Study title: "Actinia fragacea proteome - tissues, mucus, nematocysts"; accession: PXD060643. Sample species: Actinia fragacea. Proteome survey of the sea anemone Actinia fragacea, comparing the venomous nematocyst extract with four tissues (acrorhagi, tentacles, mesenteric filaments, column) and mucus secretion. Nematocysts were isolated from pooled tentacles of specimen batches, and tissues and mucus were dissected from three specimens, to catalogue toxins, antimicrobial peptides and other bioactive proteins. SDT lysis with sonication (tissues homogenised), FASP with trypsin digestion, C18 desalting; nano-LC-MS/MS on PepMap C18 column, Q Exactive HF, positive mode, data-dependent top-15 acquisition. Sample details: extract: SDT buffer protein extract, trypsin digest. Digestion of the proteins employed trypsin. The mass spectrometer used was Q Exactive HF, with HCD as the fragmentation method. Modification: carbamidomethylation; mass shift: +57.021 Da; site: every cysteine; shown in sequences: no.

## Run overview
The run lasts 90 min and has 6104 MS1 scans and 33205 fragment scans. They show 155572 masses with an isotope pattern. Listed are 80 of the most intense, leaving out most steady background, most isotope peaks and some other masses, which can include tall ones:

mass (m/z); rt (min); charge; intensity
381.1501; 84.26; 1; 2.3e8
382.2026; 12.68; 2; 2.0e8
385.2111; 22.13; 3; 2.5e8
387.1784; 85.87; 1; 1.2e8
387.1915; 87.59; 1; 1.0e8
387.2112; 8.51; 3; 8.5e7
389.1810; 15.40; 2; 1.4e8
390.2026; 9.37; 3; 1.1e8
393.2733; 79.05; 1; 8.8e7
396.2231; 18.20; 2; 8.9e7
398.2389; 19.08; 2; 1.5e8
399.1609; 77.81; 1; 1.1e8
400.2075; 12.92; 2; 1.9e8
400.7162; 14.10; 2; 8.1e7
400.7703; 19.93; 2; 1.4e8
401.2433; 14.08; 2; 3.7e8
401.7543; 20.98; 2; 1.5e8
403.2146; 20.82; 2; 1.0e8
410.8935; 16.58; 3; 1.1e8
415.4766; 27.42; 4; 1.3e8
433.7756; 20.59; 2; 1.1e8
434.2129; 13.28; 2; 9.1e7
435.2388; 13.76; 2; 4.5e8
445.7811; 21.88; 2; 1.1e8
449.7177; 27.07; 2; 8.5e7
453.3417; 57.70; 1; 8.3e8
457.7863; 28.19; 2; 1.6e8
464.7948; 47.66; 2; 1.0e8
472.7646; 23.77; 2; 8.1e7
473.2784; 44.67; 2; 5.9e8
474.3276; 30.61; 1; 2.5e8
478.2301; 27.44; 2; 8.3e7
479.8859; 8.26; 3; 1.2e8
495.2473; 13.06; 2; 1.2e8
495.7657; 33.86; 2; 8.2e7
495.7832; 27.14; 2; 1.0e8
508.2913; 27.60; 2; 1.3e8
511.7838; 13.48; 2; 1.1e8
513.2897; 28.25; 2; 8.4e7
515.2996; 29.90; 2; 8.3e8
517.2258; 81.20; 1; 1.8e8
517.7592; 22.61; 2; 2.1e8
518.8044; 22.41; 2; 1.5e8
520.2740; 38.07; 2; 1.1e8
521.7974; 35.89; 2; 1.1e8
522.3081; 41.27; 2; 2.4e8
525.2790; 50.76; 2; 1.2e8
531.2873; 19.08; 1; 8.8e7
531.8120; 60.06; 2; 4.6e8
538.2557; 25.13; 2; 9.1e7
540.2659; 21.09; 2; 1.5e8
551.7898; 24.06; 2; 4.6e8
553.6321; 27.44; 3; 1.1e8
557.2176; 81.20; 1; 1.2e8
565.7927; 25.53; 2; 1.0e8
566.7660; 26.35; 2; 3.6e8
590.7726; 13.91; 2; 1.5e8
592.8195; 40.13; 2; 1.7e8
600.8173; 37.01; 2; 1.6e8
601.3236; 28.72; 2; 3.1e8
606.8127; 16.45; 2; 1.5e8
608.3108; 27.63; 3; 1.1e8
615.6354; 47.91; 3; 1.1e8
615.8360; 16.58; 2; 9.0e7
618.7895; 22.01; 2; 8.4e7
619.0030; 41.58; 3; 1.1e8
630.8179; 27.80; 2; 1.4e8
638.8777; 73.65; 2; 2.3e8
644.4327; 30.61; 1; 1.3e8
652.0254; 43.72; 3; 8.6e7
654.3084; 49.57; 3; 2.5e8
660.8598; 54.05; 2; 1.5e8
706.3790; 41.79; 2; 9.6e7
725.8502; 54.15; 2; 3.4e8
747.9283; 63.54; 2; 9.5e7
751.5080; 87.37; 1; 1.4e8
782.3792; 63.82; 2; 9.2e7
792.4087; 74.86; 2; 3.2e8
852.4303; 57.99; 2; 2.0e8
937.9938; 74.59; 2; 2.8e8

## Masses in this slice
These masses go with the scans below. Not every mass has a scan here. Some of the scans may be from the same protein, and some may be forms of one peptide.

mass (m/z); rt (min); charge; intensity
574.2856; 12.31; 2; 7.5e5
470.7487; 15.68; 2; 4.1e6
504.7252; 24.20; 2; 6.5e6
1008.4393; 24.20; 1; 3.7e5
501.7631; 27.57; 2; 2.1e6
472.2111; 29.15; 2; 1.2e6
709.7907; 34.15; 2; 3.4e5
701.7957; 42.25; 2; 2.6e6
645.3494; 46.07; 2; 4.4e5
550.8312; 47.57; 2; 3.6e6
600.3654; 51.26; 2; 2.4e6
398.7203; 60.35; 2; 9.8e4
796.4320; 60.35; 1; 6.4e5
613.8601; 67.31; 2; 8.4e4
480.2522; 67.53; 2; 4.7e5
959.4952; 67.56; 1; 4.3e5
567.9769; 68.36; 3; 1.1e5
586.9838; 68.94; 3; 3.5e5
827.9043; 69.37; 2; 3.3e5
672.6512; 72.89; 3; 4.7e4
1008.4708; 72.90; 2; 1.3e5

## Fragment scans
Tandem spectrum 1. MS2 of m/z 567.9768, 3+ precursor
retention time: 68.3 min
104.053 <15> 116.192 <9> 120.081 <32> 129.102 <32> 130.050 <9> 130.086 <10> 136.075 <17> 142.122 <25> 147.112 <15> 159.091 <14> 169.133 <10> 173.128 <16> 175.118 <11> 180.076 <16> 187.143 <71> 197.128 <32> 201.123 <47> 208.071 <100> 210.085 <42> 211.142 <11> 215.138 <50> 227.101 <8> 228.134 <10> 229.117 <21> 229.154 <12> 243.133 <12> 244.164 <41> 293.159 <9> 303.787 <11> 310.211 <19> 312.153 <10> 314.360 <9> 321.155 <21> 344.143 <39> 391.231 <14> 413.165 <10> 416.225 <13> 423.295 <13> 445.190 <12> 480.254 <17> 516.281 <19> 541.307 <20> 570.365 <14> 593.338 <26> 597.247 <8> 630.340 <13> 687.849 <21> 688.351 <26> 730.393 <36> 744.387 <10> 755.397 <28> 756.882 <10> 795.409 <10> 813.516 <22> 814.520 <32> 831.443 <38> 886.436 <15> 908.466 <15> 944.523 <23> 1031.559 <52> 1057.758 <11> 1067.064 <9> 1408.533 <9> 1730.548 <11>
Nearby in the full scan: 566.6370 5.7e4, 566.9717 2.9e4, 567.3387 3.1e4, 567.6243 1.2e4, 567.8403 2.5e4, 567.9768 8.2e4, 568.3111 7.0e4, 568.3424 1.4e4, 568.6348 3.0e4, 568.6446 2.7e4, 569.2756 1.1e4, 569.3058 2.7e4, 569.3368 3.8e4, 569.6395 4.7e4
Call: ITLDDISLTHLTFGR [0.99]
Protein: Prohibitin (LOC116295634, A0A6P8HVK6, Actinia tenebrosa)
Peak annotations:
ion	m/z
immonium F	120.081
y1	175.118
a2	187.143
b2-H2O	197.128
b2	215.138
b3-H2O	310.211
int LDD	344.143
y7 2+	416.225
int TLDD	445.190
y4	480.254
y9 2+	516.281
y5	593.338
y11 2+	630.340
y12 2+	687.849
y12 2+ isotope	688.351
y6	730.393
y13 2+	744.387
b14-H2O 2+	755.397
y7	831.443
y8	944.523
y9	1031.559

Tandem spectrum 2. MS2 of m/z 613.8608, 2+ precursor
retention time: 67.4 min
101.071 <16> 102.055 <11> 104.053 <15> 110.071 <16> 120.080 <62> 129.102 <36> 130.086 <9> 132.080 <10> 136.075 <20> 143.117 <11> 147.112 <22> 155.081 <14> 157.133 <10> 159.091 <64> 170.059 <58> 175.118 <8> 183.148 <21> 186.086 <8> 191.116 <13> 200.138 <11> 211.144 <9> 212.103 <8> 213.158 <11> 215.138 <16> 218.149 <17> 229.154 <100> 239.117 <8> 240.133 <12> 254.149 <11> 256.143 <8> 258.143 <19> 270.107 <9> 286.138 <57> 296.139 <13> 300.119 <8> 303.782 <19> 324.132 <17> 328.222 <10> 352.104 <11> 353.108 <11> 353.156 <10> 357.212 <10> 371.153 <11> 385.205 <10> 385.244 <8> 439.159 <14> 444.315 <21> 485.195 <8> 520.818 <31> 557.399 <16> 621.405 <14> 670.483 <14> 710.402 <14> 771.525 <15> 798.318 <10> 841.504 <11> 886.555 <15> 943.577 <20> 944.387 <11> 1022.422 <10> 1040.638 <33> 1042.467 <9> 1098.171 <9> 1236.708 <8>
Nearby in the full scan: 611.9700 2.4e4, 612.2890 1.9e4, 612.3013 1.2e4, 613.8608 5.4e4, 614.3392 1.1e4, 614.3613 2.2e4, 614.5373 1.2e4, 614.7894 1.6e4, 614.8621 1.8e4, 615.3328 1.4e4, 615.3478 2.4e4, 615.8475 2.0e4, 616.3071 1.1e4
Call: WPGDTIILLAK [0.99]
Protein: Uncharacterized protein LOC116293578 (LOC116293578, A0A6P8HWC7, Actinia tenebrosa)
Peak annotations:
ion	m/z
y1-H2O	129.102
y1-NH3	130.086
y1	147.112
immonium W	159.091
y2-H2O	200.138
y2	218.149
a2	256.143
int PGD	270.107
int TII	328.222
int PGDT	371.153
y4	444.315
y10 2+	520.818
y5	557.399
y6	670.483
y7	771.525
y8	886.555
y9	943.577
y10	1040.638

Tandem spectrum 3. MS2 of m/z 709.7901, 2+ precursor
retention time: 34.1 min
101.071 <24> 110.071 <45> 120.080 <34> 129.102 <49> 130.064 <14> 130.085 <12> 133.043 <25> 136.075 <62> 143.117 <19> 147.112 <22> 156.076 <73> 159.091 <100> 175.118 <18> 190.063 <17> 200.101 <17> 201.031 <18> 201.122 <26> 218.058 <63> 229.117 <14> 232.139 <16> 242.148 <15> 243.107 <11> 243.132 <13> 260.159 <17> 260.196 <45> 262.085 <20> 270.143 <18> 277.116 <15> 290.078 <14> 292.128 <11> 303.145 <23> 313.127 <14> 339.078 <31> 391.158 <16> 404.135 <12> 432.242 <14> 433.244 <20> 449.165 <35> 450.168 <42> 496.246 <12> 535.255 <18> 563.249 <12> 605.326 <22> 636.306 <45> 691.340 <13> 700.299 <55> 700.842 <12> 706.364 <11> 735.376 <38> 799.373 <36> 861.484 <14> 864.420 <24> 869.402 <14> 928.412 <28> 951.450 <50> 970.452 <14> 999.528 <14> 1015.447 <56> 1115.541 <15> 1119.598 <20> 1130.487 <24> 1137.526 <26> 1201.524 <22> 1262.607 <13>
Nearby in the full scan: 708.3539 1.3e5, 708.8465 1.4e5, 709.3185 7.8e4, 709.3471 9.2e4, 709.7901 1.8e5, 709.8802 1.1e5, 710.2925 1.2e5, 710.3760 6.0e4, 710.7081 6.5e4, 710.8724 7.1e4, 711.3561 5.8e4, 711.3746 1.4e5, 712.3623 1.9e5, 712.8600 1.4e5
Call: GCWSEVGM(ox)TYGR [0.99]
Protein: Metalloendopeptidase (LOC116303691, A0A6P8IRY5, Actinia tenebrosa)
Peak annotations:
ion	m/z
immonium C(cam)	133.043
immonium Y	136.075
immonium W	159.091
y1	175.118
a2	190.063
b2	218.058
y2	232.139
b3	404.135
y4	496.246
y6-CH4SO	636.306
y6	700.299
y7-CH4SO	735.376
y7	799.373
y8-CH4SO	864.420
y8	928.412
y9-CH4SO	951.450
y9	1015.447
y10-CH4SO	1137.526
y10	1201.524

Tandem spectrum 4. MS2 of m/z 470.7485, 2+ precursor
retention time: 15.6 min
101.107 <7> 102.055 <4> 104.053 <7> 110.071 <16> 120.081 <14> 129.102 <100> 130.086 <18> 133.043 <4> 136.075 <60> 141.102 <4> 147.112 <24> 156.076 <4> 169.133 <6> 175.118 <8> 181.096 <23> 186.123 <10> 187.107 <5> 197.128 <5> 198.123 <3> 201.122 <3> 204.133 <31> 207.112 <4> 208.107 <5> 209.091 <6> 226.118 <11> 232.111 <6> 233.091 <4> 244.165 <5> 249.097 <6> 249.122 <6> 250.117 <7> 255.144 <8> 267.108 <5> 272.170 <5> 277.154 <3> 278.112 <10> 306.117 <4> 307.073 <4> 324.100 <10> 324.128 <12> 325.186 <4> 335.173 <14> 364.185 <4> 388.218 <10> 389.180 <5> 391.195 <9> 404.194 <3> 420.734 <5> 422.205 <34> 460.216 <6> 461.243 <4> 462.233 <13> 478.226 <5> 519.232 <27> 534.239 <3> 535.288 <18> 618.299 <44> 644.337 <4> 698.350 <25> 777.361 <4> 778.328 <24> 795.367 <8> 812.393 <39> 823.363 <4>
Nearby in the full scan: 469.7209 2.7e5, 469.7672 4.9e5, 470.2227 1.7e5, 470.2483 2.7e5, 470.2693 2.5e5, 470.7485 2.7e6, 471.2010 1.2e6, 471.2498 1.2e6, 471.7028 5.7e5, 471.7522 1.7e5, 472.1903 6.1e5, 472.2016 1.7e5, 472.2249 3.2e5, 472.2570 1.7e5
Call: KNYLSMGK [0.99]
Protein: Metalloendopeptidase (LOC116303691, A0A6P8IRY5, Actinia tenebrosa)
Peak annotations:
ion	m/z
a1	101.107
immonium M	104.053
y1-H2O	129.102
y1-NH3	130.086
immonium Y	136.075
y1	147.112
y2-H2O	186.123
y2-NH3	187.107
int LS	201.122
y2	204.133
b2-NH3	226.118
int NY-CO	250.117
int YL	277.154
int NY	278.112
y3	335.173
int YLS	364.185
b3-NH3	389.180
int NYL	391.195
y4-H2O	404.194
y4	422.205
prec-NH3 2+	462.233
int NYLS	478.226
y5	535.288
y6	698.350
b7-NH3	777.361
y7-NH3	795.367
y7	812.393

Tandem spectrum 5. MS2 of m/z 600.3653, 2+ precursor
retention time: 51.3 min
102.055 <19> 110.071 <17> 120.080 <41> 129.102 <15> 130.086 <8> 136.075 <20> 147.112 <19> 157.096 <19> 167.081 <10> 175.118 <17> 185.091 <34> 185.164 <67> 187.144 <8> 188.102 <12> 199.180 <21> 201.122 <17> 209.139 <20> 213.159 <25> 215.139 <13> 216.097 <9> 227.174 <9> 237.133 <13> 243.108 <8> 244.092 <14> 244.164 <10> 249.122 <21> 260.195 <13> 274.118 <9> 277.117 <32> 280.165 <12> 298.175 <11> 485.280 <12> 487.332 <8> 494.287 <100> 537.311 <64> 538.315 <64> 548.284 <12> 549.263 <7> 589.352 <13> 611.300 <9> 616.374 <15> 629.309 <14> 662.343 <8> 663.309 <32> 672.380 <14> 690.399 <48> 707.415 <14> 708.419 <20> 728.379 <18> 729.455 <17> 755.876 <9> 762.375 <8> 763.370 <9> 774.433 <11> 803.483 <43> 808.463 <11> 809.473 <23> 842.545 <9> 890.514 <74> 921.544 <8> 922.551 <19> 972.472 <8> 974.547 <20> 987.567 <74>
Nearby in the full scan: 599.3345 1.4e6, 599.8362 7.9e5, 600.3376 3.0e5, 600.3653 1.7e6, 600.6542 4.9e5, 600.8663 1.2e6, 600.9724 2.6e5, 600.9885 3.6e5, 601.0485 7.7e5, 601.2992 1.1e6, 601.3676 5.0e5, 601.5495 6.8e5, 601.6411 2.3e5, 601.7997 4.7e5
Call: VLPSITTEVLK [0.99]
Protein: Prohibitin (LOC116295634, A0A6P8HVK6, Actinia tenebrosa)
Peak annotations:
ion	m/z
immonium E	102.055
y1-H2O	129.102
y1-NH3	130.086
y1	147.112
a2	185.164
b2	213.159
y2	260.195
int LPS-H2O	280.165
int LPS	298.175
y9-H2O 2+	485.280
y9 2+	494.287
y5	589.352
int PSITTE	629.309
y6	690.399
y7	803.483
y8	890.514
y9	987.567
Likely also present: NTLEEQNELLEALKR (3+), giving y1 175.118, b2 216.097, y4 487.332, y5 616.374, y6 729.455, y7 842.545

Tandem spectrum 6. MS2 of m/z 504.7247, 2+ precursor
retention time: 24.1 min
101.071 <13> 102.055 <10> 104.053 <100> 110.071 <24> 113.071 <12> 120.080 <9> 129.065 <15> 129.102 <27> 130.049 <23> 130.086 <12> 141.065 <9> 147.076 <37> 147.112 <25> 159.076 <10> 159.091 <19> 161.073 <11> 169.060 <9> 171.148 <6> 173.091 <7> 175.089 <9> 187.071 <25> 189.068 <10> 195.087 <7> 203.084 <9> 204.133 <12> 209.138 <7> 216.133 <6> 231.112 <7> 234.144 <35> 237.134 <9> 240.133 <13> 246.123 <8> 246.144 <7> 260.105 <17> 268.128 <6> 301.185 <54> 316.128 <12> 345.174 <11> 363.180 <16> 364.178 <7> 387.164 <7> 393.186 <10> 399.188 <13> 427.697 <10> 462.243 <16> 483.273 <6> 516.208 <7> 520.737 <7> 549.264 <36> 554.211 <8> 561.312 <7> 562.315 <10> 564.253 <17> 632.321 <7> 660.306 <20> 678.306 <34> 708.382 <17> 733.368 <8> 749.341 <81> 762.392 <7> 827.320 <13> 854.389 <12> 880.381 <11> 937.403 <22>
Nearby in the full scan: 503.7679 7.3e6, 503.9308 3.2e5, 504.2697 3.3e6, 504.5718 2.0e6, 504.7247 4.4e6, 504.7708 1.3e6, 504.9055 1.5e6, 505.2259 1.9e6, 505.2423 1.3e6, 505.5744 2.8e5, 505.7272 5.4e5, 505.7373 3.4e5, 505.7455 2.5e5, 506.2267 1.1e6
Call: AGMAEWESK [0.99]
Protein: Metalloendopeptidase (LOC116303691, A0A6P8IRY5, Actinia tenebrosa)
Peak annotations:
ion	m/z
a2	101.071
immonium E	102.055
immonium M	104.053
b2	129.065
y1-H2O	129.102
y1-NH3	130.086
y1	147.112
immonium W	159.091
int GM-CO	161.073
int MA-CO	175.089
int GM	189.068
int MA	203.084
y2-H2O	216.133
y2	234.144
b3	260.105
int EW	316.128
y3-H2O	345.174
int AEW	387.164
int AEWE	516.208
y4	549.264
y5	678.306
y6	749.341
y7	880.381
y8	937.403

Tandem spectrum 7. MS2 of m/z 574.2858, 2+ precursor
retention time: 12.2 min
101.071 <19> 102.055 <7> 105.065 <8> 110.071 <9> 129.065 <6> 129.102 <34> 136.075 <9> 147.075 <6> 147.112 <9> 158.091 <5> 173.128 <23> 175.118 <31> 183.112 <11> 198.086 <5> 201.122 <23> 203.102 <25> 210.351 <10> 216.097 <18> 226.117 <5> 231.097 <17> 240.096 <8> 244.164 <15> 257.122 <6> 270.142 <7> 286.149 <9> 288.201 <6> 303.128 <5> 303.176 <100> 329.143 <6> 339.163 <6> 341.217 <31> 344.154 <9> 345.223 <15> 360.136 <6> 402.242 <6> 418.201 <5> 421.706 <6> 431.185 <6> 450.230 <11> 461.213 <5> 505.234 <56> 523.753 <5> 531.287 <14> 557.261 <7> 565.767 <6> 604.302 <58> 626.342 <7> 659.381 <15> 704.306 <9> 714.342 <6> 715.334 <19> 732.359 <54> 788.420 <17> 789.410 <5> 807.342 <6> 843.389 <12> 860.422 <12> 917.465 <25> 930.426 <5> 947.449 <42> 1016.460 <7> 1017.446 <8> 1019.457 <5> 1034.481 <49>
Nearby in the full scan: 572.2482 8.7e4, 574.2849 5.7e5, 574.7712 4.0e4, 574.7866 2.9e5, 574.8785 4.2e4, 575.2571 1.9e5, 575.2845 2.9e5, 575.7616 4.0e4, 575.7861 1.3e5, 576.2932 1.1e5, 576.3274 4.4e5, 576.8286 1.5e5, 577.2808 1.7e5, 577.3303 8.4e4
Call: ISSQQVSDQR [0.99]
Protein: Uncharacterized protein LOC116300755 (LOC116300755, A0A6P8IFL6, Actinia tenebrosa)
Peak annotations:
ion	m/z
immonium Q	101.071
y1-NH3	158.091
a2	173.128
y1	175.118
b2-H2O	183.112
int SQ-H2O	198.086
b2	201.122
int SQ	216.097
int QQ	257.122
b3-H2O	270.142
y2-NH3	286.149
int SSQ	303.128
y2	303.176
int SQQ	344.154
y3	418.201
y7-H2O 2+	421.706
int SSQQ	431.185
y4	505.234
prec-NH3 2+	565.767
y5	604.302
y6-H2O	714.342
y6-NH3	715.334
y6	732.359
y7-NH3	843.389
y7	860.422
y8-NH3	930.426
y8	947.449
y9-NH3	1017.446
y9	1034.481

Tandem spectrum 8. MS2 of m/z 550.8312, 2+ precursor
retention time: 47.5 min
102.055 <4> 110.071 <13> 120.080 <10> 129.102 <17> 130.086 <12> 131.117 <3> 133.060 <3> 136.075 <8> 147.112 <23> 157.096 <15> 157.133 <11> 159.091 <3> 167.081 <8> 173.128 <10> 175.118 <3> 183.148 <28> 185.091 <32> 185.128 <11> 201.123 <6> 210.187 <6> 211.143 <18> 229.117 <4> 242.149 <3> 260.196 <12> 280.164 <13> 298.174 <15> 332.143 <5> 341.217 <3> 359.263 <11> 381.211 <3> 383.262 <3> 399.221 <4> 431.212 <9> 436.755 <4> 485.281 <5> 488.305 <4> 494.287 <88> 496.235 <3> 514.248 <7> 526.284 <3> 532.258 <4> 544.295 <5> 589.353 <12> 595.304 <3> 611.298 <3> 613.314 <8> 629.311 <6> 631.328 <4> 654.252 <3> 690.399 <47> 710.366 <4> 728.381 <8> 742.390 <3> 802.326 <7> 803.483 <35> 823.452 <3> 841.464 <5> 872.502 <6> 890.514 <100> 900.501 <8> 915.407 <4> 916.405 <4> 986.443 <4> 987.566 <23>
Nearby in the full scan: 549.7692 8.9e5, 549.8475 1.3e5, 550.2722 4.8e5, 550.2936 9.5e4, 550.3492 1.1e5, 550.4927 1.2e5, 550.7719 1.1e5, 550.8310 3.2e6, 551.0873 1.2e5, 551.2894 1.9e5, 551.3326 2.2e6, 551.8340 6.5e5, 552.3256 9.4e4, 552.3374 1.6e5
Against scan 5, the neutral mass is about 99.07 Da lighter. Recurring here: scan 5's y1, y2, y5, y6, y7, y8, y9 and y9 2+.
Call: LPSITTEVLK [0.99]
Protein: Prohibitin (LOC116295634, A0A6P8HVK6, Actinia tenebrosa)
Peak annotations:
ion	m/z
immonium E	102.055
y1-H2O	129.102
y1-NH3	130.086
y1	147.112
int PS-CO	157.096
int PS-H2O	167.081
int SI-CO	173.128
a2	183.148
int PS	185.091
int SI	201.123
b2	211.143
int EV	229.117
y2	260.196
b3-H2O	280.164
b3	298.174
int TTE	332.143
y3	359.263
int PSIT	399.221
int TTEV	431.212
y8-H2O 2+	436.755
y9-H2O 2+	485.281
y4	488.305
y9 2+	494.287
y5	589.353
int PSITTE	629.311
y6	690.399
b7	742.390
y7	803.483
b8-H2O	823.452
b8	841.464
y8-H2O	872.502
y8	890.514
y9	987.566

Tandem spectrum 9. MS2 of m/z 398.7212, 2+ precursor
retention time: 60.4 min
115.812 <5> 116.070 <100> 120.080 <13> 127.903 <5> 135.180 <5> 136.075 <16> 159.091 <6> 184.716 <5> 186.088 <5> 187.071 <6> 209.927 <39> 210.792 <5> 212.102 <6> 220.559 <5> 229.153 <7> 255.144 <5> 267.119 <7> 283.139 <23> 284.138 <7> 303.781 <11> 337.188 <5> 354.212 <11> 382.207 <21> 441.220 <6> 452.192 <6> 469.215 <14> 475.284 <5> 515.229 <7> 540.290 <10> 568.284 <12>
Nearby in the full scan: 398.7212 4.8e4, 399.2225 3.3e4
Call: WPNAVIP [0.95]
Protein: Metalloendopeptidase (LOC116303691, A0A6P8IRY5, Actinia tenebrosa)
Peak annotations:
ion	m/z
y1	116.070
immonium W	159.091
int NA	186.088
int PN	212.102
y2	229.153
int PNA	283.139
b2	284.138
int PNAV	382.207
a4	441.220
b4-NH3	452.192
b4	469.215
a5	540.290
b5	568.284

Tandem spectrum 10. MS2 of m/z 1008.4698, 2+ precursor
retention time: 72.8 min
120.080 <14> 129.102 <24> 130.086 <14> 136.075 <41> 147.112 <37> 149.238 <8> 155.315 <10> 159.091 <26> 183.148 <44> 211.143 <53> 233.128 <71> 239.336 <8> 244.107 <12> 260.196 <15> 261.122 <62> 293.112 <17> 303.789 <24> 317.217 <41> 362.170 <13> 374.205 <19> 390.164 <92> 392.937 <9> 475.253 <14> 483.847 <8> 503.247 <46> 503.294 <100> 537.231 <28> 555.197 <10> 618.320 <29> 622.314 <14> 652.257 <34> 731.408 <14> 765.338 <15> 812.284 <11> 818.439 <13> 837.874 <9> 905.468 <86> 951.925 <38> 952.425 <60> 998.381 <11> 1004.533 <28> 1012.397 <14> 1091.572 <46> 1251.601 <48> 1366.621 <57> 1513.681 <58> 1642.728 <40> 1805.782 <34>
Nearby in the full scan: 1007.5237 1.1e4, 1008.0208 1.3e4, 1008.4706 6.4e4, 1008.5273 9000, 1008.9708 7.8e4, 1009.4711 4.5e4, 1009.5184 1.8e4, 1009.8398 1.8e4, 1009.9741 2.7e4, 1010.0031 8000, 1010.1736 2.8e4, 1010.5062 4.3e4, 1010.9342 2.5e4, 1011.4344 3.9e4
Call: IPYEFDCSVSSLDWGIK [0.99]
Protein: Metalloendopeptidase (LOC116303691, A0A6P8IRY5, Actinia tenebrosa)
Peak annotations:
ion	m/z
immonium F	120.080
y1-H2O	129.102
y1-NH3	130.086
immonium Y	136.075
y1	147.112
immonium W	159.091
a2	183.148
b2	211.143
int PY-CO	233.128
int WG	244.107
y2	260.196
int PY	261.122
int YE	293.112
y3	317.217
b3	374.205
int PYE	390.164
a4	475.253
b4	503.247
y4	503.294
int PYEF	537.231
y5	618.320
int PYEFD	652.257
y6	731.408
b6	765.338
int PYEFDC	812.284
y7	818.439
y8	905.468
y16 2+	951.925
y16 2+ isotope	952.425
y9	1004.533
b8	1012.397
y10	1091.572
y11	1251.601
y12	1366.621
y13	1513.681
y14	1642.728
y15	1805.782

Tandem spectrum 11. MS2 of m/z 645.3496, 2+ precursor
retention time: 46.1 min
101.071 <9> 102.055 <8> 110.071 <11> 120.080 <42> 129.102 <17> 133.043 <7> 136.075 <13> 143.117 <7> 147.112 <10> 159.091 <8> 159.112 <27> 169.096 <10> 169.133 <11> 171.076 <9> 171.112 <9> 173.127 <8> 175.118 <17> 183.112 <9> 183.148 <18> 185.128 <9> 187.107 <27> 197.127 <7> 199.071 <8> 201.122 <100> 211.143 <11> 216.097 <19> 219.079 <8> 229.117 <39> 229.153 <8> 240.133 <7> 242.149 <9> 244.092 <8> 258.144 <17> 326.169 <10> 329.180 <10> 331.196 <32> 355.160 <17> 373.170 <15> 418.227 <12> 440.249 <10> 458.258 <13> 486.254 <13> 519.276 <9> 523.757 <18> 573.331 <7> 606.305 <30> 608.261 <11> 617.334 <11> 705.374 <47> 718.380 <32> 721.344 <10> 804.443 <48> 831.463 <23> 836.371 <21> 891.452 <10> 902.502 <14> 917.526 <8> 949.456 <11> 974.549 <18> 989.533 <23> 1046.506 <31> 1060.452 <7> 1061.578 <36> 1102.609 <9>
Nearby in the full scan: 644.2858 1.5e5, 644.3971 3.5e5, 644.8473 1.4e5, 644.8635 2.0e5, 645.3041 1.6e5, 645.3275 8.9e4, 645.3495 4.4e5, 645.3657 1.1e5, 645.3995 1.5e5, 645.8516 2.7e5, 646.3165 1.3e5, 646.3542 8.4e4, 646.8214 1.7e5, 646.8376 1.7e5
Call: DLSGLVVSTSPSK [0.99]
Protein: Uncharacterized protein LOC116293578 (LOC116293578, A0A6P8HWC7, Actinia tenebrosa)
Peak annotations:
ion	m/z
y1-H2O	129.102
y1	147.112
a2	201.122
b2	229.117
int LSG-H2O	240.133
int LSG	258.144
y3	331.196
b4-H2O	355.160
b4	373.170
y4	418.227
a5	458.258
b5	486.254
y5	519.276
y6	606.305
y7	705.374
y8	804.443
y9	917.526
y10	974.549
y11	1061.578

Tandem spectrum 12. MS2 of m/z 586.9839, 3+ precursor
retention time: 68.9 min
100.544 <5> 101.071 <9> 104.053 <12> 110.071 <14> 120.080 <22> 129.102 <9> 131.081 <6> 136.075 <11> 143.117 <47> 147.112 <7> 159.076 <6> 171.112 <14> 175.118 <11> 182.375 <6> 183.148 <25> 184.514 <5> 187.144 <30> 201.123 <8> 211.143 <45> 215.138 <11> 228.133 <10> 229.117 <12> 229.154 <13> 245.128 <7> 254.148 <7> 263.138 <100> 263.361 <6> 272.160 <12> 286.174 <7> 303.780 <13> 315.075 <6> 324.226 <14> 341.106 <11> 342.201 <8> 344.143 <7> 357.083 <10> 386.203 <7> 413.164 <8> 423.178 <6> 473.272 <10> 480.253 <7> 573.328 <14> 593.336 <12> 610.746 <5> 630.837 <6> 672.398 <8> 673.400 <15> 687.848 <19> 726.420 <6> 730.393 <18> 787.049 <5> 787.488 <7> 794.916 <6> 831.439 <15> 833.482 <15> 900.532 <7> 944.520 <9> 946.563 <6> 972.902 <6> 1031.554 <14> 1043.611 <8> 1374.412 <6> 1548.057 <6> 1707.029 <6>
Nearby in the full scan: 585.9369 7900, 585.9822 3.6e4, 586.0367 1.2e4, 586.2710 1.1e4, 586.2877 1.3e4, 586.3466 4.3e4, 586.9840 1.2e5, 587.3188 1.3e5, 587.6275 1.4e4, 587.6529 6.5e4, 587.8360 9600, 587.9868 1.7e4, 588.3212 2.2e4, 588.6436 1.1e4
Relative to scan 1, the neutral mass is about 57.02 Da heavier. The peaks in common include scan 1's y1, y4, y5, y6, y7, y8, y9 and y12 2+. Shifted by that mass: that scan's b2 to 272.160 (b3 here).
Call: GITLDDISLTHLTFGR [0.99]
Protein: Prohibitin (LOC116295634, A0A6P8HVK6, Actinia tenebrosa)
Peak annotations:
ion	m/z
immonium H	110.071
immonium F	120.080
a2	143.117
b2	171.112
y1	175.118
b3-H2O	254.148
b3	272.160
int LDD	344.143
y4	480.253
y5	593.336
y12 2+	687.848
y6	730.393
y14 2+	794.916
y7	831.439
y8	944.520
y9	1031.554

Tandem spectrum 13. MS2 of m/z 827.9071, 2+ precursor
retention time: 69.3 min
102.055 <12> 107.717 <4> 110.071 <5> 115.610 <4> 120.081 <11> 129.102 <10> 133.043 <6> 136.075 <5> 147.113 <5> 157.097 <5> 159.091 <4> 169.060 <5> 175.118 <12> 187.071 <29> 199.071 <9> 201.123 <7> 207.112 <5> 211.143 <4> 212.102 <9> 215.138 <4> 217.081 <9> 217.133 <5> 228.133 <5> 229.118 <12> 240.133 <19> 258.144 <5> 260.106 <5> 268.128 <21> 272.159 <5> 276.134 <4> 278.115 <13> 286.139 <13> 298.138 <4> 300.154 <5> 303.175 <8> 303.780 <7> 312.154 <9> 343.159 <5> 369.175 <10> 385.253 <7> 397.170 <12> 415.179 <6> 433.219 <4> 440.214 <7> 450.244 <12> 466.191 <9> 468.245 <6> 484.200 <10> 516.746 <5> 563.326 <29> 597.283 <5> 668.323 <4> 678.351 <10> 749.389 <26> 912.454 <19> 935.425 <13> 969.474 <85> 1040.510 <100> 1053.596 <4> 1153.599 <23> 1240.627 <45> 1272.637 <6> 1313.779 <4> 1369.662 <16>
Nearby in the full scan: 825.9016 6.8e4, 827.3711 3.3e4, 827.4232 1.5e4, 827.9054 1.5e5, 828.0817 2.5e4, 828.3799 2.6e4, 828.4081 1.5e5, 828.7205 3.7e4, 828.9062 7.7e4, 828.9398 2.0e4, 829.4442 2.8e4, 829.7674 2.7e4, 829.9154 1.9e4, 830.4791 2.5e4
Call: EGVESLAGYADIFQR [0.99]
Protein: Propionyl-CoA carboxylase beta chain, mitochondrial (LOC116286817, A0A6P8H929, Actinia tenebrosa)
Peak annotations:
ion	m/z
a1	102.055
immonium F	120.081
int GV-CO	129.102
immonium Y	136.075
int GV	157.097
b2-H2O	169.060
y1	175.118
b2	187.071
int ES-H2O	199.071
int SL	201.123
int ES	217.081
int VE	229.118
a3	258.144
b3-H2O	268.128
int SLA	272.159
int FQ	276.134
b3	286.139
int ADI	300.154
y2	303.175
b4-H2O	397.170
b4	415.179
y3-NH3	433.219
y3	450.244
b5-H2O	484.200
y4	563.326
b6-H2O	597.283
b7-H2O	668.323
y5	678.351
y6	749.389
y7	912.454
y8	969.474
y9	1040.510
y10	1153.599
y11	1240.627
y12	1369.662

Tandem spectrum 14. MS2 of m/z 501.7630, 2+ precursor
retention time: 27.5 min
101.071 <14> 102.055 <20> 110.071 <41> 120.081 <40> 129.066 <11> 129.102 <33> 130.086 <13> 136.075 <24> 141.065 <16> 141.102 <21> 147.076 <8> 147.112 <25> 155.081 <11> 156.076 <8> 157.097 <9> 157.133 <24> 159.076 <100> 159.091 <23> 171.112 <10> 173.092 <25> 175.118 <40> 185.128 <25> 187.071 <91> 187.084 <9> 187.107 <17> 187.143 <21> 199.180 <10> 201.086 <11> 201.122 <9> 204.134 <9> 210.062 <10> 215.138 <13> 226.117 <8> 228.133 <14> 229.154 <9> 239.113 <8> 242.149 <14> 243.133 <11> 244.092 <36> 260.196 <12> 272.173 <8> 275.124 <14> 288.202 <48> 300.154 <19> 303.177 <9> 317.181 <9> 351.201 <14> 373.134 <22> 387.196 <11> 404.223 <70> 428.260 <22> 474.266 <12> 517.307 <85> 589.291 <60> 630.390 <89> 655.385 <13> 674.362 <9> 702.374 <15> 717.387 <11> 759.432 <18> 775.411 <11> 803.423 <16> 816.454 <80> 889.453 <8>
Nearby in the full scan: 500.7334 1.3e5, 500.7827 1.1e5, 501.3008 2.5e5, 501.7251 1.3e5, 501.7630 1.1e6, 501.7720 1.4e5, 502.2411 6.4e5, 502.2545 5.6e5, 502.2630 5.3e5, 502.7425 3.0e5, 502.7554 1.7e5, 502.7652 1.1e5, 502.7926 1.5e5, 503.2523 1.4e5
Call: DAGELITQR [0.99]
Protein: Prohibitin (LOC116295634, A0A6P8HVK6, Actinia tenebrosa)
Peak annotations:
ion	m/z
immonium Q	101.071
immonium E	102.055
int AG	129.066
a2	159.076
y1	175.118
b2	187.071
int IT-CO	187.143
int IT	215.138
int EL	243.133
b3	244.092
int GEL	300.154
y2	303.177
b4	373.134
y3-NH3	387.196
y3	404.223
y4	517.307
y5	630.390
y6	759.432
y7	816.454

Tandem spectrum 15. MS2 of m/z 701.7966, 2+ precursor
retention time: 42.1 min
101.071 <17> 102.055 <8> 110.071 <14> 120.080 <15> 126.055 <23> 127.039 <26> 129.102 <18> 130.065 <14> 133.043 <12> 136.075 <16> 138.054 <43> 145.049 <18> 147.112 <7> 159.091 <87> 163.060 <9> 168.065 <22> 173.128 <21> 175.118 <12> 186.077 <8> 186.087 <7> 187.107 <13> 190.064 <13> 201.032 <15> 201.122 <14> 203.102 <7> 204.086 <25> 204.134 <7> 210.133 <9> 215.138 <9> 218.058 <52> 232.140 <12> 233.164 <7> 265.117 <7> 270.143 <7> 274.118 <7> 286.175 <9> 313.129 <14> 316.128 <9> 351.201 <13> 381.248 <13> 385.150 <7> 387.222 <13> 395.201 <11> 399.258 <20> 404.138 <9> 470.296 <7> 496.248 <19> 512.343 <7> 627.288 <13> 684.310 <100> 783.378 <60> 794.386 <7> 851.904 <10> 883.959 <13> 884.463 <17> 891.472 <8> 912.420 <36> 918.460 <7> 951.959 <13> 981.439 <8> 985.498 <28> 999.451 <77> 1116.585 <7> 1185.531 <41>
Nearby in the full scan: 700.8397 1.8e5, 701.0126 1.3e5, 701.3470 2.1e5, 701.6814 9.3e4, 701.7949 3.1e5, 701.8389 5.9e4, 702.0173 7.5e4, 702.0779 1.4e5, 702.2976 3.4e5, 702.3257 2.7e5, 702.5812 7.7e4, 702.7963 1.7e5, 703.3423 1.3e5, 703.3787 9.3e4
Against scan 3, this peptide measures about 15.99 Da lighter. Recurring here: scan 3's b2, b3, y1, y2 and y4. Moved by the same mass: scan 3's y6 to 684.310, y7 to 783.378, y8 to 912.420, y9 to 999.451, y10 to 1185.531.
Call: GCWSEVGMTYGR [0.99]
Protein: Metalloendopeptidase (LOC116303691, A0A6P8IRY5, Actinia tenebrosa)
Peak annotations:
ion	m/z
immonium E	102.055
immonium C(cam)	133.043
immonium Y	136.075
immonium W	159.091
y1	175.118
a2	190.064
b2	218.058
y2	232.140
int TY	265.117
int WS	274.118
y3	395.201
b3	404.138
y4	496.248
y5	627.288
y6	684.310
y7	783.378
y8	912.420
y9-H2O	981.439
y9	999.451
y10	1185.531

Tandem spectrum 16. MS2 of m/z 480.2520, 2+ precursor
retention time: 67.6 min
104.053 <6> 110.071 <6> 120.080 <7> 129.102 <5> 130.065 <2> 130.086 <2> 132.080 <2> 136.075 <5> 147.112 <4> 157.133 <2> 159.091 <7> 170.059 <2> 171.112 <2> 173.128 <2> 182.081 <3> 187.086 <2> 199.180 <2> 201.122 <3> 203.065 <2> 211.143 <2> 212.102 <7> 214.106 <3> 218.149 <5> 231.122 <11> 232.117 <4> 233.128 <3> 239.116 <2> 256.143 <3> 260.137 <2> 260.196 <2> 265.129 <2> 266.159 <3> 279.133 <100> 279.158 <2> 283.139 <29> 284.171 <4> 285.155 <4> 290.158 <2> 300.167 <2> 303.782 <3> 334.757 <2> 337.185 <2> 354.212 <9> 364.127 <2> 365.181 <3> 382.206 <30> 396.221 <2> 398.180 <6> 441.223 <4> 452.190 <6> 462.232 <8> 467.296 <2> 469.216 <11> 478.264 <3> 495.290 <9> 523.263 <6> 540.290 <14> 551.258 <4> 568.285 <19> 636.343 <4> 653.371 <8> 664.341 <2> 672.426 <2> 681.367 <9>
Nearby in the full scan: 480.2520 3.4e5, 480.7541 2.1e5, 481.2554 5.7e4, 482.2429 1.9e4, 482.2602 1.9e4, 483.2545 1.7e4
Relative to scan 9, this peptide measures about 163.06 Da heavier. The peaks in common include scan 9's b4 and b5. Shifted by that mass: that scan's y1 to 279.133 (y2 here).
Call: WPNAVIPY [0.98]
Protein: Metalloendopeptidase (LOC116303691, A0A6P8IRY5, Actinia tenebrosa)
Peak annotations:
ion	m/z
immonium Y	136.075
immonium W	159.091
int AV	171.112
y1	182.081
int IP	211.143
int PN	212.102
a2	256.143
y2	279.133
int PNA	283.139
int NAV	285.155
int PNAV	382.206
b3	398.180
a4	441.223
b4-NH3	452.190
b4	469.216
int PNAVI	495.290
a5	540.290
b5-NH3	551.258
b5	568.285
a6	653.371
b6-NH3	664.341
b6	681.367

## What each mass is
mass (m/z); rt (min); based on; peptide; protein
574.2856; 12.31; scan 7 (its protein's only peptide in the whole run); ISSQQVSDQR; Uncharacterized protein LOC116300755 (A0A6P8IFL6) (rests on one peptide)
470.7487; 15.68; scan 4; KNYLSMGK; Metalloendopeptidase (A0A6P8IRY5)
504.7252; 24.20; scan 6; AGMAEWESK; Metalloendopeptidase (A0A6P8IRY5)
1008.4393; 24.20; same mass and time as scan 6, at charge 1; AGMAEWESK; Metalloendopeptidase (A0A6P8IRY5)
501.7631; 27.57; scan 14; DAGELITQR; Prohibitin (A0A6P8HVK6)
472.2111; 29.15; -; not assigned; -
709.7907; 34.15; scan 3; GCWSEVGM(ox)TYGR; Metalloendopeptidase (A0A6P8IRY5)
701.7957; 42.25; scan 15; GCWSEVGMTYGR; Metalloendopeptidase (A0A6P8IRY5)
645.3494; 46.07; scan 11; DLSGLVVSTSPSK; Uncharacterized protein LOC116293578 (A0A6P8HWC7)
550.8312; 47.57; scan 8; LPSITTEVLK; Prohibitin (A0A6P8HVK6)
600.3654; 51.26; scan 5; VLPSITTEVLK; Prohibitin (A0A6P8HVK6)
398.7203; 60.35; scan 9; WPNAVIP; Metalloendopeptidase (A0A6P8IRY5)
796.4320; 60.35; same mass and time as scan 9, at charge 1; WPNAVIP; Metalloendopeptidase (A0A6P8IRY5)
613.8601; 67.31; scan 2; WPGDTIILLAK; Uncharacterized protein LOC116293578 (A0A6P8HWC7)
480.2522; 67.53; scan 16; WPNAVIPY; Metalloendopeptidase (A0A6P8IRY5)
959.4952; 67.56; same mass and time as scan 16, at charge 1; WPNAVIPY; Metalloendopeptidase (A0A6P8IRY5)
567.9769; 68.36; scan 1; ITLDDISLTHLTFGR; Prohibitin (A0A6P8HVK6)
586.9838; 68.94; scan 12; GITLDDISLTHLTFGR; Prohibitin (A0A6P8HVK6)
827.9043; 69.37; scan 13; EGVESLAGYADIFQR; Propionyl-CoA carboxylase beta chain, mitochondrial (A0A6P8H929)
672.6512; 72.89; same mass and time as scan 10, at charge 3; IPYEFDCSVSSLDWGIK; Metalloendopeptidase (A0A6P8IRY5)
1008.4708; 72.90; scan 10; IPYEFDCSVSSLDWGIK; Metalloendopeptidase (A0A6P8IRY5)

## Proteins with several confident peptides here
- Scans 1, 5, 8, 12 and 14: 5 peptides of Prohibitin (LOC116295634, A0A6P8HVK6, Actinia tenebrosa). These scans cover residues 118-128, 135-143 and 162-177 of its 274 residues.
- Scans 2 and 11: 2 peptides of Uncharacterized protein LOC116293578 (LOC116293578, A0A6P8HWC7, Actinia tenebrosa). These scans cover residues 104-114 and 730-742 of its 1623 residues.
- Scans 3, 4, 6, 9, 10, 15 and 16: 6 peptides of Metalloendopeptidase (LOC116303691, A0A6P8IRY5, Actinia tenebrosa). These scans cover residues 75-96, 100-108 and 130-149 of its 590 residues.